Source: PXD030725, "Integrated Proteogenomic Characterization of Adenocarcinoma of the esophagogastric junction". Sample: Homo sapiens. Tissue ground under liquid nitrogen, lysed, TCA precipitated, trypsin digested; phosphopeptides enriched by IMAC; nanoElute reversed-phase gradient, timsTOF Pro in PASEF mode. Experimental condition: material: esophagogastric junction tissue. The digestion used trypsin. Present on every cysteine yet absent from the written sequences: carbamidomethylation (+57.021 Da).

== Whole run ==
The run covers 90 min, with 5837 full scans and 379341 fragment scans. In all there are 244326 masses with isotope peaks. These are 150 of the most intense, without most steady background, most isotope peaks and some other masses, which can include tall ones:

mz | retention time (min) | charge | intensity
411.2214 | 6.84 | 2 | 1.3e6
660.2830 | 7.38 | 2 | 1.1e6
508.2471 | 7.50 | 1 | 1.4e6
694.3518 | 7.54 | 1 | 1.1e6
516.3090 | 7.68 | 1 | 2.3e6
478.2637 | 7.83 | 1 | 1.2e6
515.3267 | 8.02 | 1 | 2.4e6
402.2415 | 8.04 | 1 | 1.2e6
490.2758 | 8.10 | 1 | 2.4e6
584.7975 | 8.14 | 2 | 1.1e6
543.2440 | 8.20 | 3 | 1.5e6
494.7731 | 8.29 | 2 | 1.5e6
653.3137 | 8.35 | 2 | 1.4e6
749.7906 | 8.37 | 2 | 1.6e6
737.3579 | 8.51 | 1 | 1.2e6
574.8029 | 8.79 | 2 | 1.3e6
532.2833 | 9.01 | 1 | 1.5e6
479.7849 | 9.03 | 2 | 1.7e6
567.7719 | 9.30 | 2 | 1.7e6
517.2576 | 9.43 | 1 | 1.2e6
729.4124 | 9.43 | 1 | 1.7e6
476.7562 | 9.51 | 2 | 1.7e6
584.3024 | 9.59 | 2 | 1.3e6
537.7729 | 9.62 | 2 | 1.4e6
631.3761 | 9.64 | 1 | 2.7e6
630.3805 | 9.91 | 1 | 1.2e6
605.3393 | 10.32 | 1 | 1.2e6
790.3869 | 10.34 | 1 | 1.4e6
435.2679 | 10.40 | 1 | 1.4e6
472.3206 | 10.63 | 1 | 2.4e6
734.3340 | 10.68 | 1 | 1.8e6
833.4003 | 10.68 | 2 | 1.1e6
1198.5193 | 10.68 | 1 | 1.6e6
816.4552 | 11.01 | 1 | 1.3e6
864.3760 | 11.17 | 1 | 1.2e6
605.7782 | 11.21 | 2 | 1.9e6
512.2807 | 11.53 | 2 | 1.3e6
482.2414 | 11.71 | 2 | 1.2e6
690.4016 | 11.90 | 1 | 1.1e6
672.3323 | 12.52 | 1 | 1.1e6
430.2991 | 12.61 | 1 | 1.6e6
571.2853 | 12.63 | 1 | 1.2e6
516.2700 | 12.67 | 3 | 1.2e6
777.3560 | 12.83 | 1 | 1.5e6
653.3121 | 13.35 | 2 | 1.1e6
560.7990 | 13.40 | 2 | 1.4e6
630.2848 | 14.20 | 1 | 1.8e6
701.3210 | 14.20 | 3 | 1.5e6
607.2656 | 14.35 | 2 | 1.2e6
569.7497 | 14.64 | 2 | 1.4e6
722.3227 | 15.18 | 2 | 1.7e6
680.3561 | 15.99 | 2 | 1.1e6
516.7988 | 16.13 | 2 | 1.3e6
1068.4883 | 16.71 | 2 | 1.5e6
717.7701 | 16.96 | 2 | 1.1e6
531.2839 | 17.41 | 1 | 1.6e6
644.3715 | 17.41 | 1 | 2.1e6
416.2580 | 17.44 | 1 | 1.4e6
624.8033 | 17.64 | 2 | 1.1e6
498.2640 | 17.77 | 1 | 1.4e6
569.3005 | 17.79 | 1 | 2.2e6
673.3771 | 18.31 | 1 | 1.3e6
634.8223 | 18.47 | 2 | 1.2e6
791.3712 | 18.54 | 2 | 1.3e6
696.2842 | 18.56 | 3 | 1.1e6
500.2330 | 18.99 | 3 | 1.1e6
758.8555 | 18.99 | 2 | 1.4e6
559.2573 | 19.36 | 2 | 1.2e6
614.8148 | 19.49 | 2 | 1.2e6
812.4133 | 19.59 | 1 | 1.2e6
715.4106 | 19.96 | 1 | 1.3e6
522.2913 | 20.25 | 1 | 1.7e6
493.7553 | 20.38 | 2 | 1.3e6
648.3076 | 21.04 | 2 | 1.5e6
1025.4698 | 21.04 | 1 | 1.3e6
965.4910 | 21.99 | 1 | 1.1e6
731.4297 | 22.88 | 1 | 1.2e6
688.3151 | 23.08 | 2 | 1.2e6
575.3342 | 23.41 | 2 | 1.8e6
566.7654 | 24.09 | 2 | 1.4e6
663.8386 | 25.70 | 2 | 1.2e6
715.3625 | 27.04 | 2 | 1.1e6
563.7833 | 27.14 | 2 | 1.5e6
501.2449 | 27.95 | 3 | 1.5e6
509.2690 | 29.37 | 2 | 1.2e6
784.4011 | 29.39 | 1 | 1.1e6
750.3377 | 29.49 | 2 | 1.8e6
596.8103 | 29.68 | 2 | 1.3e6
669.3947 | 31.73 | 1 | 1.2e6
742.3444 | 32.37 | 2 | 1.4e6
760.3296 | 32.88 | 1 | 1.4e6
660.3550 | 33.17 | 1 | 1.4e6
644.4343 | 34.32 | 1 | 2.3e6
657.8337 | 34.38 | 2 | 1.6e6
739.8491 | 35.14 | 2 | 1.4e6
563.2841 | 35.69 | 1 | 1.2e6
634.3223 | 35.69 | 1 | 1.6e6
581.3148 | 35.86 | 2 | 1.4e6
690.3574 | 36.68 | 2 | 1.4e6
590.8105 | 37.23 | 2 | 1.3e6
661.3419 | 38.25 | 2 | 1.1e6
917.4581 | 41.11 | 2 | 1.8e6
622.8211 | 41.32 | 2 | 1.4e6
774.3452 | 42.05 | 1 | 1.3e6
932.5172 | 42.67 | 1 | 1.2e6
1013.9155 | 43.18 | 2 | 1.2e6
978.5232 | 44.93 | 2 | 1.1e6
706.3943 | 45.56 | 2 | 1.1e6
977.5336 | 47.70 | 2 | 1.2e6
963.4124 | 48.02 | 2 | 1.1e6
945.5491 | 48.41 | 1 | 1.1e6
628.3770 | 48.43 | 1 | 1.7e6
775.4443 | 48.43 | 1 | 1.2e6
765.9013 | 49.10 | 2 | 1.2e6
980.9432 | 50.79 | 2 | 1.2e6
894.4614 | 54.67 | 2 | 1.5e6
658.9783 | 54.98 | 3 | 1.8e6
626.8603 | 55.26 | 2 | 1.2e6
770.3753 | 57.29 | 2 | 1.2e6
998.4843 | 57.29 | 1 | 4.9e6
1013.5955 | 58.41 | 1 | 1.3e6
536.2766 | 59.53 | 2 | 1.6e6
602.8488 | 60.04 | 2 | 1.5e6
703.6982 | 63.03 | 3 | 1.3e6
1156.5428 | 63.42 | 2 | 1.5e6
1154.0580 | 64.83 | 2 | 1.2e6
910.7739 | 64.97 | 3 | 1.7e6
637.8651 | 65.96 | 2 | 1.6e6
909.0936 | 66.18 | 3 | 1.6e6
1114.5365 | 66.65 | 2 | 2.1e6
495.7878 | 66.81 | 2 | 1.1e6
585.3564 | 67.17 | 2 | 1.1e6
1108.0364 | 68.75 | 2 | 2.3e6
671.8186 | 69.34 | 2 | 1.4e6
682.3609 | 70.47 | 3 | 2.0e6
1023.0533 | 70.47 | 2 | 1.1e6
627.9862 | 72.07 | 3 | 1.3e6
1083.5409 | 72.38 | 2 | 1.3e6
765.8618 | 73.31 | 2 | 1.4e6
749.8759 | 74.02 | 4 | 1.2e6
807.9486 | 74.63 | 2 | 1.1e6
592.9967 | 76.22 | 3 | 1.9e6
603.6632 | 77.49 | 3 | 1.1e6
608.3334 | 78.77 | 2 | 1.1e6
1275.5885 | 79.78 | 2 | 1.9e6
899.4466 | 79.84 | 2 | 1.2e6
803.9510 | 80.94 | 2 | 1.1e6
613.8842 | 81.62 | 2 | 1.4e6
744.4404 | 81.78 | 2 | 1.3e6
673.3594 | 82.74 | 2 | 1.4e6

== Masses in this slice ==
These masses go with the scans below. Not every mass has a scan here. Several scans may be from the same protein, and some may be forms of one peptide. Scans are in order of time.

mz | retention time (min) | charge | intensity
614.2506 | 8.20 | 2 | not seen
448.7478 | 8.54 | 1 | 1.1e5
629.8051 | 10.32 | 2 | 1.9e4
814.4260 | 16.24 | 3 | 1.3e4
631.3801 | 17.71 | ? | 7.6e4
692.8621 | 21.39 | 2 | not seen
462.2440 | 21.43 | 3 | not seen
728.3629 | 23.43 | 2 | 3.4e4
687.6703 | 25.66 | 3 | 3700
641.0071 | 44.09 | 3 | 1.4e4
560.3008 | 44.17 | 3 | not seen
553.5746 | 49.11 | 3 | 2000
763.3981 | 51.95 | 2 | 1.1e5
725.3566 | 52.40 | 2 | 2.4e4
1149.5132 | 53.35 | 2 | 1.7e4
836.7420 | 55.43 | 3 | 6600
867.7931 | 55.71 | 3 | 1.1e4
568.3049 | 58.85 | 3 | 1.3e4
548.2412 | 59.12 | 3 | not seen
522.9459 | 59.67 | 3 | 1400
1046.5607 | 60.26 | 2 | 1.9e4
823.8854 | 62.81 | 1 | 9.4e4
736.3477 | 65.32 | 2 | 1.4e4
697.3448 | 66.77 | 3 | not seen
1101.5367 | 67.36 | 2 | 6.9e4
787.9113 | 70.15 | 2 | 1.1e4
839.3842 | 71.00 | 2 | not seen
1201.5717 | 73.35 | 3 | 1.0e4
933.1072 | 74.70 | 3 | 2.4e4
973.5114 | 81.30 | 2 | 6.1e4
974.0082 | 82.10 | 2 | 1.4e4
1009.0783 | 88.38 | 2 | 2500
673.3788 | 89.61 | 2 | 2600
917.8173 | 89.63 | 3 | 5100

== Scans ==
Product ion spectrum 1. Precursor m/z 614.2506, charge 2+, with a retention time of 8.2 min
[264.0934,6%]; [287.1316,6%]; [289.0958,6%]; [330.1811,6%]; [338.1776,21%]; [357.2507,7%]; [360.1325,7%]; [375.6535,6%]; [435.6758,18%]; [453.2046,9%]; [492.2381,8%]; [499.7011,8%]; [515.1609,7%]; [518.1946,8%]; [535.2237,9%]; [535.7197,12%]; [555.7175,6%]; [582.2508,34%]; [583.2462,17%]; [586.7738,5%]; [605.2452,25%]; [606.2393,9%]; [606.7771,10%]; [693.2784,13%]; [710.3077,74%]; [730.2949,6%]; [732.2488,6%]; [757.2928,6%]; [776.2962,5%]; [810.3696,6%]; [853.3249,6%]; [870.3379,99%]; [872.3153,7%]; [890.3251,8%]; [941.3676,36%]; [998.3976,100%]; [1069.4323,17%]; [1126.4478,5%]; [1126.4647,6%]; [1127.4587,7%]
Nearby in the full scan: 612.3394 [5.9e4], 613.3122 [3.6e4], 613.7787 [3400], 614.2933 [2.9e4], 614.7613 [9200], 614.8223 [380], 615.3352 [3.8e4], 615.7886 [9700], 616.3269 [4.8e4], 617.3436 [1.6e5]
Candidate: TGAGACQEDYR (0.99)
What each peak is:
* 287.1316 = b4
* 289.0958 = int. CQ
* 338.1776 = y2
* 360.1325 = int. ACQ
* 435.6758 = y6++
* 453.2046 = y3
* 499.7011 = y8++
* 518.1946 = b6
* 535.2237 = y9++
* 582.2508 = y4
* 605.2452 = p-H2O++
* 693.2784 = y5-NH3
* 710.3077 = y5
* 757.2928 = b8-H2O
* 853.3249 = y6-NH3
* 870.3379 = y6
* 872.3153 = b9-H2O
* 890.3251 = b9
* 941.3676 = y7
* 998.3976 = y8
* 1069.4323 = y9
* 1126.4647 = y10
* 1127.4587 = y10 isotope

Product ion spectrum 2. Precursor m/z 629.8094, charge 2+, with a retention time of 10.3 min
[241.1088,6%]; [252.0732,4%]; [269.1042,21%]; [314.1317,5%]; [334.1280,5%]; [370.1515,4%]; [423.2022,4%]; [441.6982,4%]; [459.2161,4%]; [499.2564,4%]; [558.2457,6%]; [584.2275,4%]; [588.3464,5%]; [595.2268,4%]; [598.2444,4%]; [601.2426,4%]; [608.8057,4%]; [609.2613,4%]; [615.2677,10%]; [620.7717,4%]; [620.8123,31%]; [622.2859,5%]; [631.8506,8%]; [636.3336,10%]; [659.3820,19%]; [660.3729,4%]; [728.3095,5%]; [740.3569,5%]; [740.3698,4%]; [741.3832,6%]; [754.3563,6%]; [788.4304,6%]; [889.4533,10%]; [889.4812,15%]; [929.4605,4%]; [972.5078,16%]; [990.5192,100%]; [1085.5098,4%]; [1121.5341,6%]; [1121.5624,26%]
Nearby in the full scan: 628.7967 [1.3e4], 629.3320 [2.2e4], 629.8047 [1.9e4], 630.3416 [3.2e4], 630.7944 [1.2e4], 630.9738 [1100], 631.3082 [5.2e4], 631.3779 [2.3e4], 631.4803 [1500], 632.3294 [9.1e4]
Candidate: HMTTEAQATIR (0.99)
What each peak is:
* 241.1088 = a2
* 269.1042 = b2
* 370.1515 = b3
* 588.3464 = y5
* 620.8123 = p-H2O++
* 659.3820 = y6
* 788.4304 = y7
* 889.4812 = y8
* 972.5078 = y9-H2O
* 990.5192 = y9
* 1121.5624 = y10

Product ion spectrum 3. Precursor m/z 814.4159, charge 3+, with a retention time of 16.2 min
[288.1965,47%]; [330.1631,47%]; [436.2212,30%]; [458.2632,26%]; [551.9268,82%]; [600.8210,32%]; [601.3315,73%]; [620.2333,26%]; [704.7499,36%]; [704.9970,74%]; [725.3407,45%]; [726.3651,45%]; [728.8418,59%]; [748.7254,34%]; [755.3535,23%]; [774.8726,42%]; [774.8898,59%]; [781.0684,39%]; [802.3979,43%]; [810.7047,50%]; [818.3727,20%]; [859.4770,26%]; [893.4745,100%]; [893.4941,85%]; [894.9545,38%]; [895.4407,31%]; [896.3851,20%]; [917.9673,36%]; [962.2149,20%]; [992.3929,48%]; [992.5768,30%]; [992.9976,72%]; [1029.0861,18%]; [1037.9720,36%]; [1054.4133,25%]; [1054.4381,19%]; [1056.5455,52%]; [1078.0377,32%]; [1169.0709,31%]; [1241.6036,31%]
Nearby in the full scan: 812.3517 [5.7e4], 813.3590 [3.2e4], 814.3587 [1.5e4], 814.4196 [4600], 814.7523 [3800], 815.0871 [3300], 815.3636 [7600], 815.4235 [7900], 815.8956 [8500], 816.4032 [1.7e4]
Candidate: TVEKPVPSSSGGDAHVPHGSQVIR (0.90)
What each peak is:
* 330.1631 = b3
* 458.2632 = b4
* 725.3407 = b15++
* 774.8898 = b16++
* 802.3979 = y16++
* 893.4941 = y8
* 992.5768 = y9
* 1056.5455 = y21++
* 1241.6036 = b13

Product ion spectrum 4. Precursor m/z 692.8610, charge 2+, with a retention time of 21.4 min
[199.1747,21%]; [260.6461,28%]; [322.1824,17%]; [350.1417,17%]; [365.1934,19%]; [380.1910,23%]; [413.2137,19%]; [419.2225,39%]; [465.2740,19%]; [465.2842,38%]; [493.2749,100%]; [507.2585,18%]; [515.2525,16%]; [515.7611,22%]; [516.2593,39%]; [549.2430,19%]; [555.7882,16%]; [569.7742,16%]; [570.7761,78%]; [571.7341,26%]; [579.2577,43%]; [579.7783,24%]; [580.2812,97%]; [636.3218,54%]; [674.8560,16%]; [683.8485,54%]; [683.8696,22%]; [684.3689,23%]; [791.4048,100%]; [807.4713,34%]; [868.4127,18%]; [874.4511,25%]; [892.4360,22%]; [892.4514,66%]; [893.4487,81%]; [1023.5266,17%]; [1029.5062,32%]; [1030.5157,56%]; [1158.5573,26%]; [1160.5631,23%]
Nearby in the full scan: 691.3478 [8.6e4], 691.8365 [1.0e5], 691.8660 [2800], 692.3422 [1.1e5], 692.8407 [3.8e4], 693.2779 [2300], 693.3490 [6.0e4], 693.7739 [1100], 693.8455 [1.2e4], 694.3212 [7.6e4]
Candidate: ILEHTVLCGSQK (0.99)
What each peak is:
* 380.1910 = int. LEH
* 419.2225 = y4
* 493.2749 = b4
* 515.2525 = y9++
* 555.7882 = b10++
* 570.7761 = y10-H2O++
* 579.2577 = y5
* 579.7783 = y10++
* 636.3218 = y11++
* 791.4048 = y7
* 874.4511 = y8-H2O
* 892.4514 = y8
* 1023.5266 = b9
* 1029.5062 = y9
* 1158.5573 = y10

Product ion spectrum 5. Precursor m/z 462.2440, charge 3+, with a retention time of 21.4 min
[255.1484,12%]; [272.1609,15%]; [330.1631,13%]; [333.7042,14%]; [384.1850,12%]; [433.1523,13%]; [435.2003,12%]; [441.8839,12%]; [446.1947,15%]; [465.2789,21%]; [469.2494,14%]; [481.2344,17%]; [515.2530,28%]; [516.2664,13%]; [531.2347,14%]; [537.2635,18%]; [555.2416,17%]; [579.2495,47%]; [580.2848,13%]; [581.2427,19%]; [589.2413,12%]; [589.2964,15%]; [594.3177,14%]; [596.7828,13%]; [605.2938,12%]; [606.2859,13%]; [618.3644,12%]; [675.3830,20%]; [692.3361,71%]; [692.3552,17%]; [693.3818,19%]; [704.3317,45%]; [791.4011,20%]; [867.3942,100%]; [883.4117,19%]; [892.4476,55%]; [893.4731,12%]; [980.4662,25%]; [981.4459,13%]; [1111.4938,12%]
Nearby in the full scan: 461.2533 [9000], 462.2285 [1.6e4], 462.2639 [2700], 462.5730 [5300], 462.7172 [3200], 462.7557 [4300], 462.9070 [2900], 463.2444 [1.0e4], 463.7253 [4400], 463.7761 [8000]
Same neutral mass as scan 4, at another charge and at about the same time. The peaks in common include that scan's y5, y7, y8 and y9++.
Candidate: ILEHTVLCGSQK (0.90)
What each peak is:
* 481.2344 = int. LEHT
* 515.2530 = y9++
* 579.2495 = y5
* 594.3177 = b5
* 675.3830 = b6-H2O
* 692.3361 = y6
* 693.3818 = b6
* 791.4011 = y7
* 892.4476 = y8

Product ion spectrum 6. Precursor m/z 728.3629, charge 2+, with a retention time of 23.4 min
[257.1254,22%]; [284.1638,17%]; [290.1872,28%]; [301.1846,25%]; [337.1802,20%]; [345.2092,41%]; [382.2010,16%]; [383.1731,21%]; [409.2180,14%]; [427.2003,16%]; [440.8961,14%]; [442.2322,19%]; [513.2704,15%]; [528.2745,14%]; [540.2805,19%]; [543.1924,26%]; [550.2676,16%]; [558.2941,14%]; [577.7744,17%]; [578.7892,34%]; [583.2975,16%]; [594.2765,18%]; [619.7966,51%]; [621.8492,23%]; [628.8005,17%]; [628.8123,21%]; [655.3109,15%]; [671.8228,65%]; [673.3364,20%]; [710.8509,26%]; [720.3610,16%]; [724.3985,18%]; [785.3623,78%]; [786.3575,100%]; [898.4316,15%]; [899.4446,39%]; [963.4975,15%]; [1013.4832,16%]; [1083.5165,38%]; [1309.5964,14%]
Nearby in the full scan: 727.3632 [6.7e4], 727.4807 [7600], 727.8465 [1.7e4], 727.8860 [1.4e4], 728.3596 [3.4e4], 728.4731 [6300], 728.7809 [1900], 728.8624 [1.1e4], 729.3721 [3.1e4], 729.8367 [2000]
Candidate: LSTAANIGHMDTPK (0.99)
What each peak is:
* 284.1638 = b3-H2O
* 345.2092 = y3
* 442.2322 = y4-H2O
* 540.2805 = b6-H2O
* 558.2941 = b6
* 577.7744 = y11++
* 619.7966 = y12-NH3++
* 655.3109 = b13++
* 671.8228 = y13++
* 785.3623 = y7
* 898.4316 = y8
* 1083.5165 = y10
* 1309.5964 = b13

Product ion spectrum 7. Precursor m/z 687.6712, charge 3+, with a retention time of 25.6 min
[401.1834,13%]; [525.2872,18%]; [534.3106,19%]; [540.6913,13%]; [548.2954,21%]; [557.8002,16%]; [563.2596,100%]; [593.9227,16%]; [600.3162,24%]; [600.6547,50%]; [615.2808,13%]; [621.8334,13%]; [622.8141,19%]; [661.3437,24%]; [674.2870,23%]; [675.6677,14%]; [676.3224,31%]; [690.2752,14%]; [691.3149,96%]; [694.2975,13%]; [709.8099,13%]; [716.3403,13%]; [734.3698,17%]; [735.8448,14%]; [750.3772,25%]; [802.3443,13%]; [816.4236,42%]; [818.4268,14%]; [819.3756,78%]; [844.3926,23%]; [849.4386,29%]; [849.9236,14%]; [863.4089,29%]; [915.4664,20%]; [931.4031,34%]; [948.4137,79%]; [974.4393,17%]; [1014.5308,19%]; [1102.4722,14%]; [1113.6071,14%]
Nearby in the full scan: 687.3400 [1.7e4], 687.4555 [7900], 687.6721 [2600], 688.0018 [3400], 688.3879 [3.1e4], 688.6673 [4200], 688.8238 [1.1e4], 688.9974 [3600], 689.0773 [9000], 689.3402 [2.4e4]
Candidate: FSEVKPAGPTVEQQGEMAR (0.90)
What each peak is:
* 401.1834 = y7-H2O++
* 548.2954 = b11-H2O++
* 563.2596 = y5
* 621.8334 = b12++
* 674.2870 = y6-NH3
* 691.3149 = y6
* 735.8448 = y14++
* 802.3443 = y7-NH3
* 816.4236 = b8
* 819.3756 = y7
* 849.4386 = y16++
* 931.4031 = y8-NH3
* 948.4137 = y8
* 1014.5308 = b10
* 1113.6071 = b11

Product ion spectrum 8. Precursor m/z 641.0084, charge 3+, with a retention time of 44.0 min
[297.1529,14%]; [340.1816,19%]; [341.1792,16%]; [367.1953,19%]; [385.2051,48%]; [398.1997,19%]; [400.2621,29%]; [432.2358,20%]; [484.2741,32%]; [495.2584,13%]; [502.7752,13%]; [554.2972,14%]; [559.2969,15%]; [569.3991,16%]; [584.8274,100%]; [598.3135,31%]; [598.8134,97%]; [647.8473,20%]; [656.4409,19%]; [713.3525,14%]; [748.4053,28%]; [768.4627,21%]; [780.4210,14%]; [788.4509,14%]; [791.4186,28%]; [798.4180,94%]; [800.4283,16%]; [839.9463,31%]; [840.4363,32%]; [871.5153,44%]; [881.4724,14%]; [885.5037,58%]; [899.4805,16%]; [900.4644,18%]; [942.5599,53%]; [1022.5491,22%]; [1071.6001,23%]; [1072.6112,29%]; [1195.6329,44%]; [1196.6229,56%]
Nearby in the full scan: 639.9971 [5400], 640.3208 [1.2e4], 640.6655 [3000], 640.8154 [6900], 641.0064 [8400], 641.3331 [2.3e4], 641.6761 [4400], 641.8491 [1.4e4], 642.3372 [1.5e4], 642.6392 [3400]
Candidate: IEPSTVVPAQTPWDKPR (0.90)
What each peak is:
* 297.1529 = int. PAQ
* 340.1816 = b3
* 341.1792 = int. DKP
* 385.2051 = int. PSTV
* 398.1997 = int. PAQT
* 400.2621 = y3
* 484.2741 = int. PSTVV
* 495.2584 = int. PAQTP
* 598.3135 = y10++
* 647.8473 = y11++
* 780.4210 = y6-H2O
* 791.4186 = y14++
* 798.4180 = y6
* 839.9463 = y15++
* 881.4724 = y7-H2O
* 899.4805 = y7
* 1022.5491 = b10
* 1195.6329 = y10

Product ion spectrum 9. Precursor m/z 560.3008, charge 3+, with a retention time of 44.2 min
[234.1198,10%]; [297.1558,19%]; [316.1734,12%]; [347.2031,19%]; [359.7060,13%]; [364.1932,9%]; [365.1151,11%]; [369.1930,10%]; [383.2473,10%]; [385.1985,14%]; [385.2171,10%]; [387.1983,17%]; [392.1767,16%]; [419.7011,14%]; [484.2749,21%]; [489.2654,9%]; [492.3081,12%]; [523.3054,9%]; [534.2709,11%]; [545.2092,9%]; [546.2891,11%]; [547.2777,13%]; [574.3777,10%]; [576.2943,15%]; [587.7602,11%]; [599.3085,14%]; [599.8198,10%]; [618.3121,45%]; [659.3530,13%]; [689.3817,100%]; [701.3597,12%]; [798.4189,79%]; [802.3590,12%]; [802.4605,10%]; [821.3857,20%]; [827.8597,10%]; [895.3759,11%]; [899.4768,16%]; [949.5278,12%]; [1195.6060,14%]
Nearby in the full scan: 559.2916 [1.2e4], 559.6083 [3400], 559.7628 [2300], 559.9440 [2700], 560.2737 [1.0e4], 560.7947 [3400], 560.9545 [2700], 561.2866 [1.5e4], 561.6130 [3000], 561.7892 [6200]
Candidate: PSTVVPAQTPWDKPR (0.80)
What each peak is:
* 297.1558 = int. PAQ
* 383.2473 = y3-NH3
* 385.1985 = b4
* 484.2749 = b5
* 701.3597 = y5
* 798.4189 = y6
* 899.4768 = y7
* 1195.6060 = y10

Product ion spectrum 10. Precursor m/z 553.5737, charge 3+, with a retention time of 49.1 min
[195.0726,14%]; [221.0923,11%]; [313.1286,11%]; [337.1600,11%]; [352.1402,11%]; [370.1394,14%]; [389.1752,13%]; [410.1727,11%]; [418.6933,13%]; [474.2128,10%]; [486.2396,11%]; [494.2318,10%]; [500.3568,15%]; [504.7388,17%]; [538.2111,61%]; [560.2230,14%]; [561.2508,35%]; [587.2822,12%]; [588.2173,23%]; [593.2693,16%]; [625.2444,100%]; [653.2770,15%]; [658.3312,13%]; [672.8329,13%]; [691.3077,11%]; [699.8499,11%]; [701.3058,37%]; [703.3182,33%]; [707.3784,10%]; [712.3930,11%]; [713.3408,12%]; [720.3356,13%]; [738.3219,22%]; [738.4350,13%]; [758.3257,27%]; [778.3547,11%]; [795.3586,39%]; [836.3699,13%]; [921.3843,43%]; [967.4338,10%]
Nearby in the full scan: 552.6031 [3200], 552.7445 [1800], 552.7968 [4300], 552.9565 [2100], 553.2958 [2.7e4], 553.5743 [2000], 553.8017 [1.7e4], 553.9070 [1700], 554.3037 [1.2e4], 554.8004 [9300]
Candidate: GMDHFLYGLSDEM(+15.99)K (0.90)
What each peak is:
* 221.0923 = int. YG
* 313.1286 = y5++
* 389.1752 = y7-H2O++
* 474.2128 = y4-CH4SO
* 538.2111 = y4
* 560.2230 = a5
* 561.2508 = b10++
* 588.2173 = b5
* 625.2444 = y5
* 701.3058 = b6
* 738.3219 = y6
* 795.3586 = y7
* 921.3843 = b8

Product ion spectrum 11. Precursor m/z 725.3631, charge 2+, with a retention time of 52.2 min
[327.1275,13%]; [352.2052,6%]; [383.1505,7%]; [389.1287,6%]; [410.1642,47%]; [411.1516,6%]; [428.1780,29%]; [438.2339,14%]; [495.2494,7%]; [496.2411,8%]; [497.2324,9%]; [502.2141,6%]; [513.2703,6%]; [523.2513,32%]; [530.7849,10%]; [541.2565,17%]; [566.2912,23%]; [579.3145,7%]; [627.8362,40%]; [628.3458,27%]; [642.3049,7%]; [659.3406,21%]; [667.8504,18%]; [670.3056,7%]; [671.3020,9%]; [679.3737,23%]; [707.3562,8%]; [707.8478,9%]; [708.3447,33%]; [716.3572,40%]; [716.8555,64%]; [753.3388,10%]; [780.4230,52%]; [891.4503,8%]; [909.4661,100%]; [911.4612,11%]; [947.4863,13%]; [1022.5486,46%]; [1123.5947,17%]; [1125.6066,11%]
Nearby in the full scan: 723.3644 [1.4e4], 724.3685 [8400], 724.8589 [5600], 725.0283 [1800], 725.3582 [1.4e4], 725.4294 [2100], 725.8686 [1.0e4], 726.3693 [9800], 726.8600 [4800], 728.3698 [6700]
Candidate: DPNTIETLQSFGK (0.99)
What each peak is:
* 327.1275 = b3
* 410.1642 = b4-H2O
* 411.1516 = b4-NH3
* 428.1780 = b4
* 438.2339 = y4
* 523.2513 = b5-H2O
* 541.2565 = b5
* 566.2912 = y5
* 642.3049 = a6
* 659.3406 = y12-NH3++
* 667.8504 = y12++
* 670.3056 = b6
* 679.3737 = y6
* 716.3572 = p-H2O++
* 716.8555 = p-NH3++
* 753.3388 = b7-H2O
* 780.4230 = y7
* 891.4503 = y8-H2O
* 909.4661 = y8
* 1022.5486 = y9
* 1123.5947 = y10

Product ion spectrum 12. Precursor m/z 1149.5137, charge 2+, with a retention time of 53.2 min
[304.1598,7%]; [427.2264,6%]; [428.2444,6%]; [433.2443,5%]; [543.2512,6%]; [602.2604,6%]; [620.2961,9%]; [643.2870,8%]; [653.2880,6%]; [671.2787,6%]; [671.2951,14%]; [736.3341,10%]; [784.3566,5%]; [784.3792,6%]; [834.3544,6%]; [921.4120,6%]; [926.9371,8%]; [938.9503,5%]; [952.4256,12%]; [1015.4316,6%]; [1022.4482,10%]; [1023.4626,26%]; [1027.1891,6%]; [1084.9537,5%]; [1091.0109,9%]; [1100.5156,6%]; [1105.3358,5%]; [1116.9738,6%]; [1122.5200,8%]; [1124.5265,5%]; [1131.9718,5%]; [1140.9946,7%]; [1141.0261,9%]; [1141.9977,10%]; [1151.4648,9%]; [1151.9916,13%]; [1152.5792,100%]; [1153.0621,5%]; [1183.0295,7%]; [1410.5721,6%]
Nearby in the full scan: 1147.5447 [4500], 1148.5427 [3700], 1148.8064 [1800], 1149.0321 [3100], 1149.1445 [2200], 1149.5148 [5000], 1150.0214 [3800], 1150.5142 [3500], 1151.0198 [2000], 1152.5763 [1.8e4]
Candidate: EDLGGQALDDYVANTDNCSLK (0.60)
What each peak is:
* 653.2880 = b7-H2O
* 671.2951 = b7
* 736.3341 = y6
* 784.3792 = b8
* 1022.4482 = y9
* 1140.9946 = p-NH3++

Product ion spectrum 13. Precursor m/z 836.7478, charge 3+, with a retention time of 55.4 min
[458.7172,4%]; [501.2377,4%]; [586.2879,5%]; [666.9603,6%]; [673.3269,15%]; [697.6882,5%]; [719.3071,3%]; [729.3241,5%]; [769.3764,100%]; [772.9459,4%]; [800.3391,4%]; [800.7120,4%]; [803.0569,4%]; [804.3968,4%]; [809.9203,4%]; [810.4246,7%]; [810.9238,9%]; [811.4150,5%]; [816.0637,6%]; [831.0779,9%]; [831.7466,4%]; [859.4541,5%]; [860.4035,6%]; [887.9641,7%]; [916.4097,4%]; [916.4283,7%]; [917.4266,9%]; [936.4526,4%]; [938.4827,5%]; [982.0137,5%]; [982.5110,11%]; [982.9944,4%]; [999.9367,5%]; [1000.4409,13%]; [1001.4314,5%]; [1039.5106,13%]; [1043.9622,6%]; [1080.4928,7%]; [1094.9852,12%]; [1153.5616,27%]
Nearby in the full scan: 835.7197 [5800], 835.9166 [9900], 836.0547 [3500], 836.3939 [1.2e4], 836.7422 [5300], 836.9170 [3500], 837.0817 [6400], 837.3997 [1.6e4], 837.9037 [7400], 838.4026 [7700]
Candidate: TTPMDSTGVPHILEHTVLCGSQK (0.90)
What each peak is:
* 769.3764 = y21+++
* 803.0569 = y22+++
* 809.9203 = y14++
* 810.4246 = y14++ isotope
* 810.9238 = y14++ 2nd isotope
* 859.4541 = y15++
* 887.9641 = y16++
* 938.4827 = y17++
* 1039.5106 = y19++
* 1153.5616 = y21++

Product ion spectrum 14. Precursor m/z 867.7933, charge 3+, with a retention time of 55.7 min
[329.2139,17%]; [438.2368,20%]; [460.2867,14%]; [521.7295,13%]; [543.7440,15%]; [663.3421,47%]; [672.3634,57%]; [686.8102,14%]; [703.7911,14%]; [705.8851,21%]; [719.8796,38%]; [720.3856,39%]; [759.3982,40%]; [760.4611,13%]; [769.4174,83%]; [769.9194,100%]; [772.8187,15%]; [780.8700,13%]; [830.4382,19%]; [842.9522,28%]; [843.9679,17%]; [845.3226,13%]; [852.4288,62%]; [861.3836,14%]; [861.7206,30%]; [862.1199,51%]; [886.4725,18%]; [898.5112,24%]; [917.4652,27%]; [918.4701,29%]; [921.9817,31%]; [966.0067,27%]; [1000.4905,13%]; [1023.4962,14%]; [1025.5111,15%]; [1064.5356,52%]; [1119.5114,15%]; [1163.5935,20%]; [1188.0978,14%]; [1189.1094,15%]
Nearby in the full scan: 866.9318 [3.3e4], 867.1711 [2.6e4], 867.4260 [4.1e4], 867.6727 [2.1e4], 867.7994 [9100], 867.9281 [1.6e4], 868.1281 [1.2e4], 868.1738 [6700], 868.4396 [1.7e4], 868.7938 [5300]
Candidate: KVTSVVFHPSQDLVFSASPDATIR (0.90)
What each peak is:
* 329.2139 = b3
* 460.2867 = y4
* 663.3421 = b12++
* 672.3634 = y6
* 719.8796 = b13++
* 720.3856 = b13++ isotope
* 759.3982 = y7
* 769.4174 = b14++
* 769.9194 = b14++ isotope
* 830.4382 = y8
* 842.9522 = b15++
* 852.4288 = y16++
* 862.1199 = p-NH3+++
* 886.4725 = b16++
* 898.5112 = b8
* 917.4652 = y9
* 918.4701 = y9 isotope
* 921.9817 = b17++
* 1064.5356 = y10
* 1163.5935 = y11

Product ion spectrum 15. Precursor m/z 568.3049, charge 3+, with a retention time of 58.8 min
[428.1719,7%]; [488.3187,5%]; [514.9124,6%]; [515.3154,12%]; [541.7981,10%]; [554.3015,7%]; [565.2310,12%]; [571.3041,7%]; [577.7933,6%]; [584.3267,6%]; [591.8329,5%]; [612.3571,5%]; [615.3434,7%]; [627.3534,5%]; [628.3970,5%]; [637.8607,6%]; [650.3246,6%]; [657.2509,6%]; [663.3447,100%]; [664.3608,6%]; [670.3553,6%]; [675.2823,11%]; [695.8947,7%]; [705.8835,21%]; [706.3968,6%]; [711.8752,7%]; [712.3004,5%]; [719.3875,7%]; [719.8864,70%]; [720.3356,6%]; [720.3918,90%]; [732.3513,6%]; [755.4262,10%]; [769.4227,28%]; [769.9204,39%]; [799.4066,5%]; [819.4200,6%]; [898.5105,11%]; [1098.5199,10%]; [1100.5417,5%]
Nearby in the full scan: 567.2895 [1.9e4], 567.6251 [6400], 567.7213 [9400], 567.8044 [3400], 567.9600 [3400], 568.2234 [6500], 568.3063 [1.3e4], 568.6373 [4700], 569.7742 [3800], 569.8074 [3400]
Compared with scan 14, the neutral mass is about 898.47 Da lighter. Shared peaks include that scan's b8, b12++, b13++ and b14++.
Candidate: KVTSVVFHPSQDLVF (0.80)
What each peak is:
* 515.3154 = b5
* 541.7981 = b10++
* 663.3447 = b12++
* 719.8864 = b13++
* 720.3918 = b13++ isotope
* 769.4227 = b14++
* 769.9204 = b14++ isotope
* 898.5105 = b8

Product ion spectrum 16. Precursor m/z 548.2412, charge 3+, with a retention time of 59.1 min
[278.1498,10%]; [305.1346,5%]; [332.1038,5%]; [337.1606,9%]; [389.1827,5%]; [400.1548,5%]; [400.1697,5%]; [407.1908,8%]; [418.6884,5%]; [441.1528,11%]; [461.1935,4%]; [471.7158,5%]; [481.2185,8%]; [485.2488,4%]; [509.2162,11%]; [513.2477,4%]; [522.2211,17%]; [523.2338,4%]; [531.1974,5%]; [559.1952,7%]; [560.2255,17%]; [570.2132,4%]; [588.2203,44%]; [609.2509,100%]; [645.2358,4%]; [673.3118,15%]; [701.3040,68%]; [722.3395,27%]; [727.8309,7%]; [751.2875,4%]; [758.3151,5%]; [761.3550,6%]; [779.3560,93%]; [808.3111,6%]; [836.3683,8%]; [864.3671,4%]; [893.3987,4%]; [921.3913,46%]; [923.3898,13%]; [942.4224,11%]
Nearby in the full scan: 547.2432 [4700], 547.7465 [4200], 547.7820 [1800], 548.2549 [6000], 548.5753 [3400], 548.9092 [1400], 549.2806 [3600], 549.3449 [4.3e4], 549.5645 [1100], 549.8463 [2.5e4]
Against scan 10, this peptide measures about 16.00 Da lighter. Recurring here: scan 10's b5, b6 and b8. Moved by the same mass, divided by the ion's charge: that scan's y4 to 522.2211, y5 to 609.2509, y5++ to 305.1346, y6 to 722.3395, y7 to 779.3560.
Candidate: GMDHFLYGLSDEMK (0.99)
What each peak is:
* 278.1498 = y2
* 305.1346 = y5++
* 389.1827 = y3-H2O
* 407.1908 = y3
* 441.1528 = b4
* 461.1935 = b8++
* 471.7158 = y8++
* 522.2211 = y4
* 531.1974 = int. MDHF
* 560.2255 = a5
* 570.2132 = b5-H2O
* 588.2203 = b5
* 609.2509 = y5
* 673.3118 = a6
* 701.3040 = b6
* 722.3395 = y6
* 727.8309 = y12++
* 761.3550 = y7-H2O
* 779.3560 = y7
* 836.3683 = a7
* 864.3671 = b7
* 893.3987 = a8
* 921.3913 = b8
* 942.4224 = y8

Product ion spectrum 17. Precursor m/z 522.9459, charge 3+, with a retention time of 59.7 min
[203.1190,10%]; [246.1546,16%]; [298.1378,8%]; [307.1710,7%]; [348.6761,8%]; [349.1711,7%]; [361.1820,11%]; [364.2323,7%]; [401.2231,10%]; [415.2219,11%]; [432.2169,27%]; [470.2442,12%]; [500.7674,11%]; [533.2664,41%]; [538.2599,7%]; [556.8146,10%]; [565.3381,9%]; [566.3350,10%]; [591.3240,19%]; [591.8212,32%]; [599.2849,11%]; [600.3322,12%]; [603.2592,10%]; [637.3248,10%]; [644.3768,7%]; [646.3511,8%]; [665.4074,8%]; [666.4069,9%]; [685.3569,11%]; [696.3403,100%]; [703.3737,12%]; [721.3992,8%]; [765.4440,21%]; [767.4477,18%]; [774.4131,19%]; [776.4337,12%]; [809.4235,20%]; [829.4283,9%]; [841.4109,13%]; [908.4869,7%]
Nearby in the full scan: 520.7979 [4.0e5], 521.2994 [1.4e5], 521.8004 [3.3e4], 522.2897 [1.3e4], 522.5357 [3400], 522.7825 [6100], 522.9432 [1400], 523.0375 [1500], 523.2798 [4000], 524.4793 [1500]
Candidate: MVLLDSVLPESAHR (0.90)
What each peak is:
* 203.1190 = a2
* 348.6761 = y6++
* 470.2442 = y4
* 599.2849 = y5
* 696.3403 = y6
* 809.4235 = y7
* 908.4869 = y8

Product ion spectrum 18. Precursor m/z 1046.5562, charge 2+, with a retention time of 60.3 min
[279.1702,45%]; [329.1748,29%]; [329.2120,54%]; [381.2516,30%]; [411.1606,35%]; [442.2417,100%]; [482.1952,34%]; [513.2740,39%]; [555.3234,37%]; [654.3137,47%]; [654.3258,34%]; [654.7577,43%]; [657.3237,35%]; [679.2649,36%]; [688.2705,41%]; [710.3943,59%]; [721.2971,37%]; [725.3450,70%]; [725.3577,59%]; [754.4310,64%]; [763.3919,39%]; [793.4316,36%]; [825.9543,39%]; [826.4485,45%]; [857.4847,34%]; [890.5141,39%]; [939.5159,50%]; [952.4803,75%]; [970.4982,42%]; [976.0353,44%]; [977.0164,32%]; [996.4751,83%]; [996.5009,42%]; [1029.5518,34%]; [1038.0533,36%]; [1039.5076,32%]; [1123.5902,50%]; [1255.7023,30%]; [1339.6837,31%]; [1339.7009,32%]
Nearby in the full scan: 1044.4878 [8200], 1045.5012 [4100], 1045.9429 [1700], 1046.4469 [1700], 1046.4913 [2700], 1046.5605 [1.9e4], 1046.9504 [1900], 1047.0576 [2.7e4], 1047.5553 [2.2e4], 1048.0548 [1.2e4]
Candidate: unassigned

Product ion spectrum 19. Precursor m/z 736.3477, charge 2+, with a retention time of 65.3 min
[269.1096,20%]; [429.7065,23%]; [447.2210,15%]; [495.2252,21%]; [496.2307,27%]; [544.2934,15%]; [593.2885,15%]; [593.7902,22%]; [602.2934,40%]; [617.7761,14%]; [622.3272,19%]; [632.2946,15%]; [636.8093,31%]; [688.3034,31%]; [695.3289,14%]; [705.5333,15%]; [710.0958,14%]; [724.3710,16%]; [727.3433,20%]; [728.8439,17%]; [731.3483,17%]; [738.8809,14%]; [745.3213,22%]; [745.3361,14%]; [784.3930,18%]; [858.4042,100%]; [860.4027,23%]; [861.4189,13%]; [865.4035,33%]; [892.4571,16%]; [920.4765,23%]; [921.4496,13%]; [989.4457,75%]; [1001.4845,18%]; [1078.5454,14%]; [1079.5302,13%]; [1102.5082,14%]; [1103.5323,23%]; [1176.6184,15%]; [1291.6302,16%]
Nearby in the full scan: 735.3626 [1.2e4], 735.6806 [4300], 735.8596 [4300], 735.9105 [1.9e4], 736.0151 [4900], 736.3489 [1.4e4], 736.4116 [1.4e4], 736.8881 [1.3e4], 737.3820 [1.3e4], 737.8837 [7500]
Candidate: HQSTSFGLMLTSY (0.65)
What each peak is:
* 269.1096 = y2
* 429.7065 = b8++
* 495.2252 = b9++
* 593.2885 = b11-H2O++
* 593.7902 = b11-H2O++ isotope
* 602.2934 = b11++
* 636.8093 = b12-H2O++
* 688.3034 = b6
* 727.3433 = p-H2O++
* 745.3213 = b7
* 784.3930 = y7
* 858.4042 = b8
* 989.4457 = b9

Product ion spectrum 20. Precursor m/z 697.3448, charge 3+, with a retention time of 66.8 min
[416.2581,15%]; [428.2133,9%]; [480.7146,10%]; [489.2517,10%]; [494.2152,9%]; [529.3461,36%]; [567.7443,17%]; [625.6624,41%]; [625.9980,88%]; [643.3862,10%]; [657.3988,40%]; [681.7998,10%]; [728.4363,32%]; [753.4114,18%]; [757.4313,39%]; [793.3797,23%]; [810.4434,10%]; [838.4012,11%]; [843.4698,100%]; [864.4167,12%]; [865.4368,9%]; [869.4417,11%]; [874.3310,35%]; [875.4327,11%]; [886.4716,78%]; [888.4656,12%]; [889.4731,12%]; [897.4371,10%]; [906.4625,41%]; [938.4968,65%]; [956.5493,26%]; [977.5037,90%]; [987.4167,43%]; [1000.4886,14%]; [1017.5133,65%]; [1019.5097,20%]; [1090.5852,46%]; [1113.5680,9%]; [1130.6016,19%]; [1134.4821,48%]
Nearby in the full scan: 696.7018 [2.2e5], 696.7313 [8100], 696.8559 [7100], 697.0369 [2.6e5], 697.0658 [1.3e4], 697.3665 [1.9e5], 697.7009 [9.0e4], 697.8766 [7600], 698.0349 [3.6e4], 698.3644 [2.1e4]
Candidate: EGSFHSNDLFLDAQLLQR (0.90)
What each peak is:
* 416.2581 = y3
* 428.2133 = int. LDAQ
* 494.2152 = b9++
* 529.3461 = y4
* 567.7443 = b10++
* 657.3988 = y5
* 681.7998 = b12++
* 728.4363 = y6
* 843.4698 = y7
* 874.3310 = b8
* 956.5493 = y8
* 987.4167 = b9
* 1134.4821 = b10

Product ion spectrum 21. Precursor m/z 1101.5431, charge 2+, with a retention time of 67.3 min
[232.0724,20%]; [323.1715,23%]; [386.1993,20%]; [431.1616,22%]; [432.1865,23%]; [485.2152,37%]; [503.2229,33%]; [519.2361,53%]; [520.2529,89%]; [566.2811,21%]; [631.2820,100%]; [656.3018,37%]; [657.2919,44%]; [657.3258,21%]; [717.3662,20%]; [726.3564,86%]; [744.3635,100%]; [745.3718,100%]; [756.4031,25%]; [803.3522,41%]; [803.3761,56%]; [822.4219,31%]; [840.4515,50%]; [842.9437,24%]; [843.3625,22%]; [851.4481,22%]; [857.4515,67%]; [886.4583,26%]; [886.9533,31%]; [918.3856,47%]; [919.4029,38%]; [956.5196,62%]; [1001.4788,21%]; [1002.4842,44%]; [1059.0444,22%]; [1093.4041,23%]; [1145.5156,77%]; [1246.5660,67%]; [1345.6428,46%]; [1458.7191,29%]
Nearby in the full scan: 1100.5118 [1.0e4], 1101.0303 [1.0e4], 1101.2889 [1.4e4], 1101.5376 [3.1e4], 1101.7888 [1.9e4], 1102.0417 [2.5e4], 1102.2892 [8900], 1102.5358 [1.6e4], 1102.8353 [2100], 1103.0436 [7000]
Candidate: SICAAQILVTNLDFHDEQK (0.99)
What each peak is:
* 232.0724 = int. CA
* 386.1993 = y3-H2O
* 432.1865 = b4
* 485.2152 = b5-H2O
* 503.2229 = b5
* 519.2361 = y4
* 631.2820 = b6
* 656.3018 = y5
* 726.3564 = b7-H2O
* 744.3635 = b7
* 803.3761 = y6
* 857.4515 = b8
* 918.3856 = y7
* 956.5196 = b9
* 1001.4788 = y17++
* 1145.5156 = y9
* 1246.5660 = y10
* 1345.6428 = y11
* 1458.7191 = y12

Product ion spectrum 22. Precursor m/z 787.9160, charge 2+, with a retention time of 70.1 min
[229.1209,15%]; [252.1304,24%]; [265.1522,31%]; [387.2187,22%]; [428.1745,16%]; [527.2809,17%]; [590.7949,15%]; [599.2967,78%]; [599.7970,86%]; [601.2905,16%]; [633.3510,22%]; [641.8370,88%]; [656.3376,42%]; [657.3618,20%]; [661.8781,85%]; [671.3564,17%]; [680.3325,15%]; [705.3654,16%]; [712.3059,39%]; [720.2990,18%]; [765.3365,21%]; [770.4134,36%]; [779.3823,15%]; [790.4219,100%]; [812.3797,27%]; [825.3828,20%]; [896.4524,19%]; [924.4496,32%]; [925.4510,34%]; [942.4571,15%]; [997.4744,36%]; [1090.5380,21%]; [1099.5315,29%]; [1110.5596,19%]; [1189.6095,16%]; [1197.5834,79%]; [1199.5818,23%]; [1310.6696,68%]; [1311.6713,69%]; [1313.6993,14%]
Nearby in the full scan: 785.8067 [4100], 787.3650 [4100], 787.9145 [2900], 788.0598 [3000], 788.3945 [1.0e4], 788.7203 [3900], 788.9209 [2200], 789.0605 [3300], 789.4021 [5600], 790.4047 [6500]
Candidate: VTSVVFHPSQDLVF (0.80)
What each peak is:
* 265.1522 = y2
* 387.2187 = b4
* 428.1745 = int. PSQD
* 590.7949 = b11-NH3++
* 599.2967 = b11++
* 599.7970 = b11++ isotope
* 633.3510 = b6
* 705.3654 = b13++
* 770.4134 = b7
* 779.3823 = p-NH3++
* 924.4496 = y8-H2O
* 925.4510 = y8-NH3
* 942.4571 = y8
* 1197.5834 = b11
* 1310.6696 = b12
* 1311.6713 = b12 isotope

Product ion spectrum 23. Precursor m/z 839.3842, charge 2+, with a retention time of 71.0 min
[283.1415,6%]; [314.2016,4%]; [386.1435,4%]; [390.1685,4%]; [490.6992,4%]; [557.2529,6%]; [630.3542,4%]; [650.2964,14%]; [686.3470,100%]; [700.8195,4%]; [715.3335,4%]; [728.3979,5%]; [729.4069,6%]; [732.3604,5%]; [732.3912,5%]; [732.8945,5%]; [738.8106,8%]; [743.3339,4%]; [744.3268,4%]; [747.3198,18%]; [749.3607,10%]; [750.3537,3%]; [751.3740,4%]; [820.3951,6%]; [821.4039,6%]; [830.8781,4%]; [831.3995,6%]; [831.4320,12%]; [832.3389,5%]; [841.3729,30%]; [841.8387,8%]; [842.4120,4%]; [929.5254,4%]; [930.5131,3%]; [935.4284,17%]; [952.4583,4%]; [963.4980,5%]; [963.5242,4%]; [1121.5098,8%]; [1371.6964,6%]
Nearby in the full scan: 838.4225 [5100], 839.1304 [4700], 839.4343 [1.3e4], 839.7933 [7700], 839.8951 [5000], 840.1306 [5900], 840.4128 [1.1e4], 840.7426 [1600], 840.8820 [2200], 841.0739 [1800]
Candidate: ALQDEWDAVM(+15.99)LHSF (0.90)
What each peak is:
* 557.2529 = b5
* 650.2964 = y5
* 738.8106 = y12-NH3++
* 743.3339 = b6
* 747.3198 = y12++
* 749.3607 = y6
* 820.3951 = y7
* 821.4039 = y7 isotope
* 830.8781 = p-NH3++
* 935.4284 = y8
* 1121.5098 = y9

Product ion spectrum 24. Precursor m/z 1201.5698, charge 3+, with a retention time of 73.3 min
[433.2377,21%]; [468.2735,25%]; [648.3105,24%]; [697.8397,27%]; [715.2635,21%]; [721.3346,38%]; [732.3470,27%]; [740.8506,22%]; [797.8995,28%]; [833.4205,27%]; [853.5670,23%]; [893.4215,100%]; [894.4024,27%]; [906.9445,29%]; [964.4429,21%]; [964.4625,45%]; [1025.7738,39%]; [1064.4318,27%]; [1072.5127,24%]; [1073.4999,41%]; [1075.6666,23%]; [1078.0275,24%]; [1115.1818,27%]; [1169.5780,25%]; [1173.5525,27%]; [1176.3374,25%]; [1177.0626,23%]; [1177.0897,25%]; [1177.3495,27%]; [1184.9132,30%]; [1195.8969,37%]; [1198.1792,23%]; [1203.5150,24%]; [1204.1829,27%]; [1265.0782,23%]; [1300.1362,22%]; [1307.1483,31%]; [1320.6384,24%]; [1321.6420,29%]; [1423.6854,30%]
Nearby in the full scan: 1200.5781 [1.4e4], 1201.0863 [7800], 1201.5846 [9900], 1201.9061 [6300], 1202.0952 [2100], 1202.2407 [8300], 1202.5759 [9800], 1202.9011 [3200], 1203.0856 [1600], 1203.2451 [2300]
Candidate: TN(+0.98)VANFPGHSGPITSIAFSENGYYLATAADDSSVK (0.30) or TNVAN(+0.98)FPGHSGPITSIAFSENGYYLATAADDSSVK (0.25)
What each peak is for the first candidate:
* 648.3105 = b6
* 697.8397 = b14++
* 721.3346 = y7
* 732.3470 = b15-H2O++
* 797.8995 = b16++
* 833.4205 = b17++
* 893.4215 = y9
* 906.9445 = b18++
* 964.4625 = y10
* 1173.5525 = b23-NH3++
* 1195.8969 = p-NH3+++

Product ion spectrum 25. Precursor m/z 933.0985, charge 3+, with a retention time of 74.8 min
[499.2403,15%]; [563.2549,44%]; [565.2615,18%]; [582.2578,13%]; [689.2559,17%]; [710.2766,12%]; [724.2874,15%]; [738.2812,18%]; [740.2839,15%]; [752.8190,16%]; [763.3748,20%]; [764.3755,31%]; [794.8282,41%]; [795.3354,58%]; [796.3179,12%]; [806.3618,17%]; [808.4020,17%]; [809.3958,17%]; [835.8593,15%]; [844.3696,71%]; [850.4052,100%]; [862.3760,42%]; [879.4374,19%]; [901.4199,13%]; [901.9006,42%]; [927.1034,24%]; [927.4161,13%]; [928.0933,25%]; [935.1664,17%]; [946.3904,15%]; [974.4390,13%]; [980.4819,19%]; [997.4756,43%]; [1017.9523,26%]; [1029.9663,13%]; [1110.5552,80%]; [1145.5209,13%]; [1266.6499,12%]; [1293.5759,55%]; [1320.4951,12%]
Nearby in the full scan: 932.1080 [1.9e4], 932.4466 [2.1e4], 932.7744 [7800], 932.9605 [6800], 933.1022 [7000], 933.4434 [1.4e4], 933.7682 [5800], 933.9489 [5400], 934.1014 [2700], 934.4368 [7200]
Candidate: VLPDDSHMDTYEQGVLFSSLCLDR (0.90)
What each peak is:
* 499.2403 = y8++
* 563.2549 = y4
* 763.3748 = y6
* 794.8282 = b14++
* 795.3354 = b14++ isotope
* 835.8593 = b15-NH3++
* 844.3696 = b15++
* 850.4052 = y7
* 862.3760 = y22+++
* 927.4161 = p-NH3+++
* 974.4390 = b17++
* 997.4756 = y8
* 1017.9523 = b18++
* 1110.5552 = y9
* 1266.6499 = y11

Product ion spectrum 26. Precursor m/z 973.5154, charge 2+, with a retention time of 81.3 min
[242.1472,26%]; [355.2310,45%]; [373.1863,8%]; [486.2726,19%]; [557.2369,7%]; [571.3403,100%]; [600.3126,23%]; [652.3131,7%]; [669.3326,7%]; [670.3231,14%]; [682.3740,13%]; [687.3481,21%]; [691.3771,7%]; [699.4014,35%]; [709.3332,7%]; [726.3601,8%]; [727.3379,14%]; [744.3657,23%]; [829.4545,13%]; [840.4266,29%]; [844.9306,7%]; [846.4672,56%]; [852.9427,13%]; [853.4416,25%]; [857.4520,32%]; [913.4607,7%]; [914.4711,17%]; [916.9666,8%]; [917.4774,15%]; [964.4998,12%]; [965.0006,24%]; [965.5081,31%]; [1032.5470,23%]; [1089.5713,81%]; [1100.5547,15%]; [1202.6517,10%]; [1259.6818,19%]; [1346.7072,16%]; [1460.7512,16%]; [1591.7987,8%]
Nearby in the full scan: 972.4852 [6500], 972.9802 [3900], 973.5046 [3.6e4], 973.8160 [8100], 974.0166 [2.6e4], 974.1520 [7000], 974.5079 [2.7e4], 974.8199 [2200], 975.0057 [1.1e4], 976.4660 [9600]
Candidate: IQLMNSGIGWFQPDVLK (0.99)
What each peak is:
* 242.1472 = b2
* 355.2310 = b3
* 373.1863 = int. QLM
* 486.2726 = b4
* 571.3403 = y5
* 600.3126 = b5
* 669.3326 = b6-H2O
* 670.3231 = b6-NH3
* 682.3740 = y6-NH3
* 687.3481 = b6
* 699.4014 = y6
* 726.3601 = b7-H2O
* 727.3379 = b7-NH3
* 744.3657 = b7
* 829.4545 = y7-NH3
* 840.4266 = b8-NH3
* 846.4672 = y7
* 852.9427 = y15++
* 853.4416 = y15++ isotope
* 857.4520 = b8
* 914.4711 = b9
* 916.9666 = y16++
* 964.4998 = p-H2O++
* 965.0006 = p-NH3++
* 965.5081 = p-NH3++ isotope
* 1032.5470 = y8
* 1089.5713 = y9
* 1100.5547 = b10
* 1202.6517 = y10
* 1259.6818 = y11
* 1346.7072 = y12
* 1460.7512 = y13
* 1591.7987 = y14

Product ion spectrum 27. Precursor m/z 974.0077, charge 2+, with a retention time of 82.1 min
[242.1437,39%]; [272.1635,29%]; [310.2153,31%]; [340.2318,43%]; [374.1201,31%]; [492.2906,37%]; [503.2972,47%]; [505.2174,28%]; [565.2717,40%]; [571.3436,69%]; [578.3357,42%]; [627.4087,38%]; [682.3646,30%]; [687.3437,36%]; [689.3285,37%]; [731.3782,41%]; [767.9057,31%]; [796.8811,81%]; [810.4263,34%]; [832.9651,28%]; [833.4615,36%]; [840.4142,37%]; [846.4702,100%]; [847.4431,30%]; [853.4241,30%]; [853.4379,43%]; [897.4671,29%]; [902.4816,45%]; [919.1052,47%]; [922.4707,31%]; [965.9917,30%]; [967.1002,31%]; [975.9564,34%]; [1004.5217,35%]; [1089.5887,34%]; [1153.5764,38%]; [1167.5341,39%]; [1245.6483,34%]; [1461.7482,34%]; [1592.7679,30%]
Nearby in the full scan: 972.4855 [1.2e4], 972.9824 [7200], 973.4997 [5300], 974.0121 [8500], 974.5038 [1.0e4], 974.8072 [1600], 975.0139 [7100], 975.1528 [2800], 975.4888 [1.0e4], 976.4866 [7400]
Candidate: IQLMN(+0.98)SGIGWFQPDVLK (0.45)
What each peak is:
* 571.3436 = y5
* 682.3646 = y6-NH3
* 731.3782 = y13++
* 796.8811 = y14++
* 840.4142 = b8-H2O
* 846.4702 = y7
* 853.4379 = y15++
* 897.4671 = b9-H2O
* 1089.5887 = y9
* 1461.7482 = y13
* 1592.7679 = y14

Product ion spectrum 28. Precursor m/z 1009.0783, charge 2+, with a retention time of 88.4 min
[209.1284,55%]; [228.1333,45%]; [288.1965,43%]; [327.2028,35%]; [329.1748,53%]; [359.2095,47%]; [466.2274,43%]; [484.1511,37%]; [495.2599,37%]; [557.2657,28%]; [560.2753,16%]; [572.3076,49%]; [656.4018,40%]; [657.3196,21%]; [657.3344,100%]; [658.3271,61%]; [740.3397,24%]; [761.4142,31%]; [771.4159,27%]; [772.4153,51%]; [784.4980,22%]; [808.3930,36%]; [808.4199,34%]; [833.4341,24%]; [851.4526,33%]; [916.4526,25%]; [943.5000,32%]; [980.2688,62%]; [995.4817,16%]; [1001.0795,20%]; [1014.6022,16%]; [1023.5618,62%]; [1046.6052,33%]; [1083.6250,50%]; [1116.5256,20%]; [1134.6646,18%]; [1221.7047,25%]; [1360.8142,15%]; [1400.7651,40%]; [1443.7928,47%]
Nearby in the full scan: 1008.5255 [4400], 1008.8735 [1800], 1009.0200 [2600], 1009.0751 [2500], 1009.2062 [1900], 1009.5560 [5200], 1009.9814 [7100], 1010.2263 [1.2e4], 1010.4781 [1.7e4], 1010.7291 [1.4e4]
Candidate: NIITEIIHSILLPNQNGK (0.90)
What each peak is:
* 228.1333 = b2
* 560.2753 = y5
* 657.3344 = y6
* 1083.6250 = y10
* 1134.6646 = b10
* 1360.8142 = b12

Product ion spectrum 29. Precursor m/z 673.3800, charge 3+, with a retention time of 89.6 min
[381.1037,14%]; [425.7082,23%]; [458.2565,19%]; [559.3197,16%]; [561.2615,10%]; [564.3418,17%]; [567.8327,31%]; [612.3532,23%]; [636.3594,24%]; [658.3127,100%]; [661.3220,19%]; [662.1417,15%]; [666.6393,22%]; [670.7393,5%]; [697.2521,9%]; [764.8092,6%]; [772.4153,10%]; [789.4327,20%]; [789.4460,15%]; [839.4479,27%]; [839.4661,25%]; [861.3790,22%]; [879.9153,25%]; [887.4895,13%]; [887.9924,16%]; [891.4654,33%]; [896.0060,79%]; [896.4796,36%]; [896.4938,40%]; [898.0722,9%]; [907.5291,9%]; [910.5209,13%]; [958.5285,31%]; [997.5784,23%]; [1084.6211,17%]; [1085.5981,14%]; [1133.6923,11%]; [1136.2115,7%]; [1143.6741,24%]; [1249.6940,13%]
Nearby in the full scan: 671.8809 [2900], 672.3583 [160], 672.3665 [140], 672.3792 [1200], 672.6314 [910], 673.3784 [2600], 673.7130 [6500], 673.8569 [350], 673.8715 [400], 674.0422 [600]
Relative to scan 28, the neutral mass is about 0.98 Da heavier. Shifted by that mass: that scan's y5 to 561.2615, y6 to 658.3127, y10 to 1084.6211.
Candidate: NIITEIIHSILLPNQN(+0.98)GK (0.70) or NIITEIIHSILLPN(+0.98)QNGK (0.15)
What each peak is for the first candidate:
* 559.3197 = b10-NH3++
* 561.2615 = y5
* 567.8327 = b10++
* 658.3127 = y6
* 839.4661 = y15++
* 887.4895 = y16-NH3++
* 887.9924 = y16-NH3++ isotope
* 896.0060 = y16++
* 997.5784 = y9
* 1084.6211 = y10

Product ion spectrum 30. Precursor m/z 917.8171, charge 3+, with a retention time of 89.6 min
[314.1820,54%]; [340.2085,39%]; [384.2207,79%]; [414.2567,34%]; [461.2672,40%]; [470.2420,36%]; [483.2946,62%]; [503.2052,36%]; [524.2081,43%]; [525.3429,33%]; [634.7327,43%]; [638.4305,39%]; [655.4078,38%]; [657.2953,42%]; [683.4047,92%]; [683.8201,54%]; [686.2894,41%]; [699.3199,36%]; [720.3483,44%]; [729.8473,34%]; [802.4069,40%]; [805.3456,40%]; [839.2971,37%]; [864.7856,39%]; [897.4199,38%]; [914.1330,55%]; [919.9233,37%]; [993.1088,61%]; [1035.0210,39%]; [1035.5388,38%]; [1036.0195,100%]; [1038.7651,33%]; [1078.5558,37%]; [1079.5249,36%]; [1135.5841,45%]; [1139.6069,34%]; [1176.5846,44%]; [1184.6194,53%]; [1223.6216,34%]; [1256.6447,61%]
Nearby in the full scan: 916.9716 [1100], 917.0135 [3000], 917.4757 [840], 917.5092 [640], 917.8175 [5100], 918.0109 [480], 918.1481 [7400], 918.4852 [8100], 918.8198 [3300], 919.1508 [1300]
Candidate: AAVAAVLSPEEFMVLLDSVLPESAHR (0.60)
What each peak is:
* 384.2207 = b5
* 470.2420 = y4
* 483.2946 = b6
* 655.4078 = a8
* 683.4047 = b8
* 1035.0210 = y18++
* 1078.5558 = y19++
* 1184.6194 = y21++
* 1223.6216 = y11

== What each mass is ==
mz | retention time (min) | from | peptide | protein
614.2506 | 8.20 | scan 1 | TGAGACQEDYR | GIMAP5
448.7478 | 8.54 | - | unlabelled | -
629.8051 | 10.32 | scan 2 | HMTTEAQATIR | BPIFB1
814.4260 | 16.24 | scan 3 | TVEKPVPSSSGGDAHVPHGSQVIR | PITRM1
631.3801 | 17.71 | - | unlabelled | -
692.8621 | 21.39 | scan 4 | ILEHTVLCGSQK | PITRM1
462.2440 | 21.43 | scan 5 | ILEHTVLCGSQK | PITRM1
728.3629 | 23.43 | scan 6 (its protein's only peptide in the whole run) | LSTAANIGHMDTPK | SLC41A1 (rests on one peptide)
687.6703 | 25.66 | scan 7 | FSEVKPAGPTVEQQGEMAR | ALDH18A1
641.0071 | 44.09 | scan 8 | IEPSTVVPAQTPWDKPR | PITRM1
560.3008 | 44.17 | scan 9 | PSTVVPAQTPWDKPR (uncertain) | PITRM1, if the peptide is right
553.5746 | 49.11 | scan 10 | GMDHFLYGLSDEM(+15.99)K | PITRM1
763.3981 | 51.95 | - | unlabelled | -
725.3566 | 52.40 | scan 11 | DPNTIETLQSFGK | PITRM1
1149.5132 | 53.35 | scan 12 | EDLGGQALDDYVANTDNCSLK (uncertain) | GIMAP5, if the peptide is right
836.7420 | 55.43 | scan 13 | TTPMDSTGVPHILEHTVLCGSQK | PITRM1
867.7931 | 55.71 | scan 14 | KVTSVVFHPSQDLVFSASPDATIR | PRPF19
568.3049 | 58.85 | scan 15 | KVTSVVFHPSQDLVF (uncertain) | PRPF19, if the peptide is right
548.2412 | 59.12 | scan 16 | GMDHFLYGLSDEMK | PITRM1
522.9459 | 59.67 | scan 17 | MVLLDSVLPESAHR | BPIFB1
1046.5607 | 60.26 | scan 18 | unlabelled | -
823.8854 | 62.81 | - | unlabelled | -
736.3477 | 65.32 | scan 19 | HQSTSFGLMLTSY (uncertain) | PITRM1, if the peptide is right
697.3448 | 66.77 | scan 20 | EGSFHSNDLFLDAQLLQR | GIMAP5
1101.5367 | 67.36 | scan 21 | SICAAQILVTNLDFHDEQK | ALDH18A1
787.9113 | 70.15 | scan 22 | VTSVVFHPSQDLVF (uncertain) | PRPF19, if the peptide is right
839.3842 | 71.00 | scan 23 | ALQDEWDAVM(+15.99)LHSF | PRPF19
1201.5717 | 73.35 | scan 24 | TN(+0.98)VANFPGHSGPITSIAFSENGYYLATAADDSSVK (only a guess) | PRPF19, if the peptide is right
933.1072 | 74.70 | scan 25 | VLPDDSHMDTYEQGVLFSSLCLDR | PITRM1
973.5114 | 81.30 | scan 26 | IQLMNSGIGWFQPDVLK | BPIFB1
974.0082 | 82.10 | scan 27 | IQLMN(+0.98)SGIGWFQPDVLK (only a guess) | BPIFB1, if the peptide is right
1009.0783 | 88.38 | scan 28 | NIITEIIHSILLPNQNGK | BPIFB1
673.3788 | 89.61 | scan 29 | NIITEIIHSILLPNQN(+0.98)GK (site uncertain) | BPIFB1
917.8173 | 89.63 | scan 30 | AAVAAVLSPEEFMVLLDSVLPESAHR (uncertain) | BPIFB1, if the peptide is right

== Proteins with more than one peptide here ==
- Scans 1 and 20: 2 peptides of GTPase IMAP family member 5 (GIMAP5, Q96F15). These scans cover residues 215-243 of its 307 residues. Scan 12 may belong here too.
- Scans 2, 17, 26, 28 and 29: 4 peptides of BPI fold-containing family B member 1 (BPIFB1, Q8TDL5). These scans cover residues 132-142, 303-316 and 407-441 of its 484 residues. Scans 27 and 30 may belong here too.
- Scans 3, 4, 5, 8, 10, 11, 13, 16 and 25: 7 peptides of Presequence protease, mitochondrial (PITRM1, Q5JRX3). These scans cover residues 94-116, 291-307, 652-675, 817-840, 925-937 and 973-986 of its 1037 residues. Scans 9 and 19 may belong here too.
- Scans 7 and 21: 2 peptides of Delta-1-pyrroline-5-carboxylate synthase (ALDH18A1, P54886). These scans cover residues 181-199 and 353-371 of its 795 residues.
- Scans 14 and 23: 2 peptides of Pre-mRNA-processing factor 19 (PRPF19, Q9UMS4). These scans cover residues 77-90 and 266-289 of its 504 residues. Scans 15, 22 and 24 may belong here too.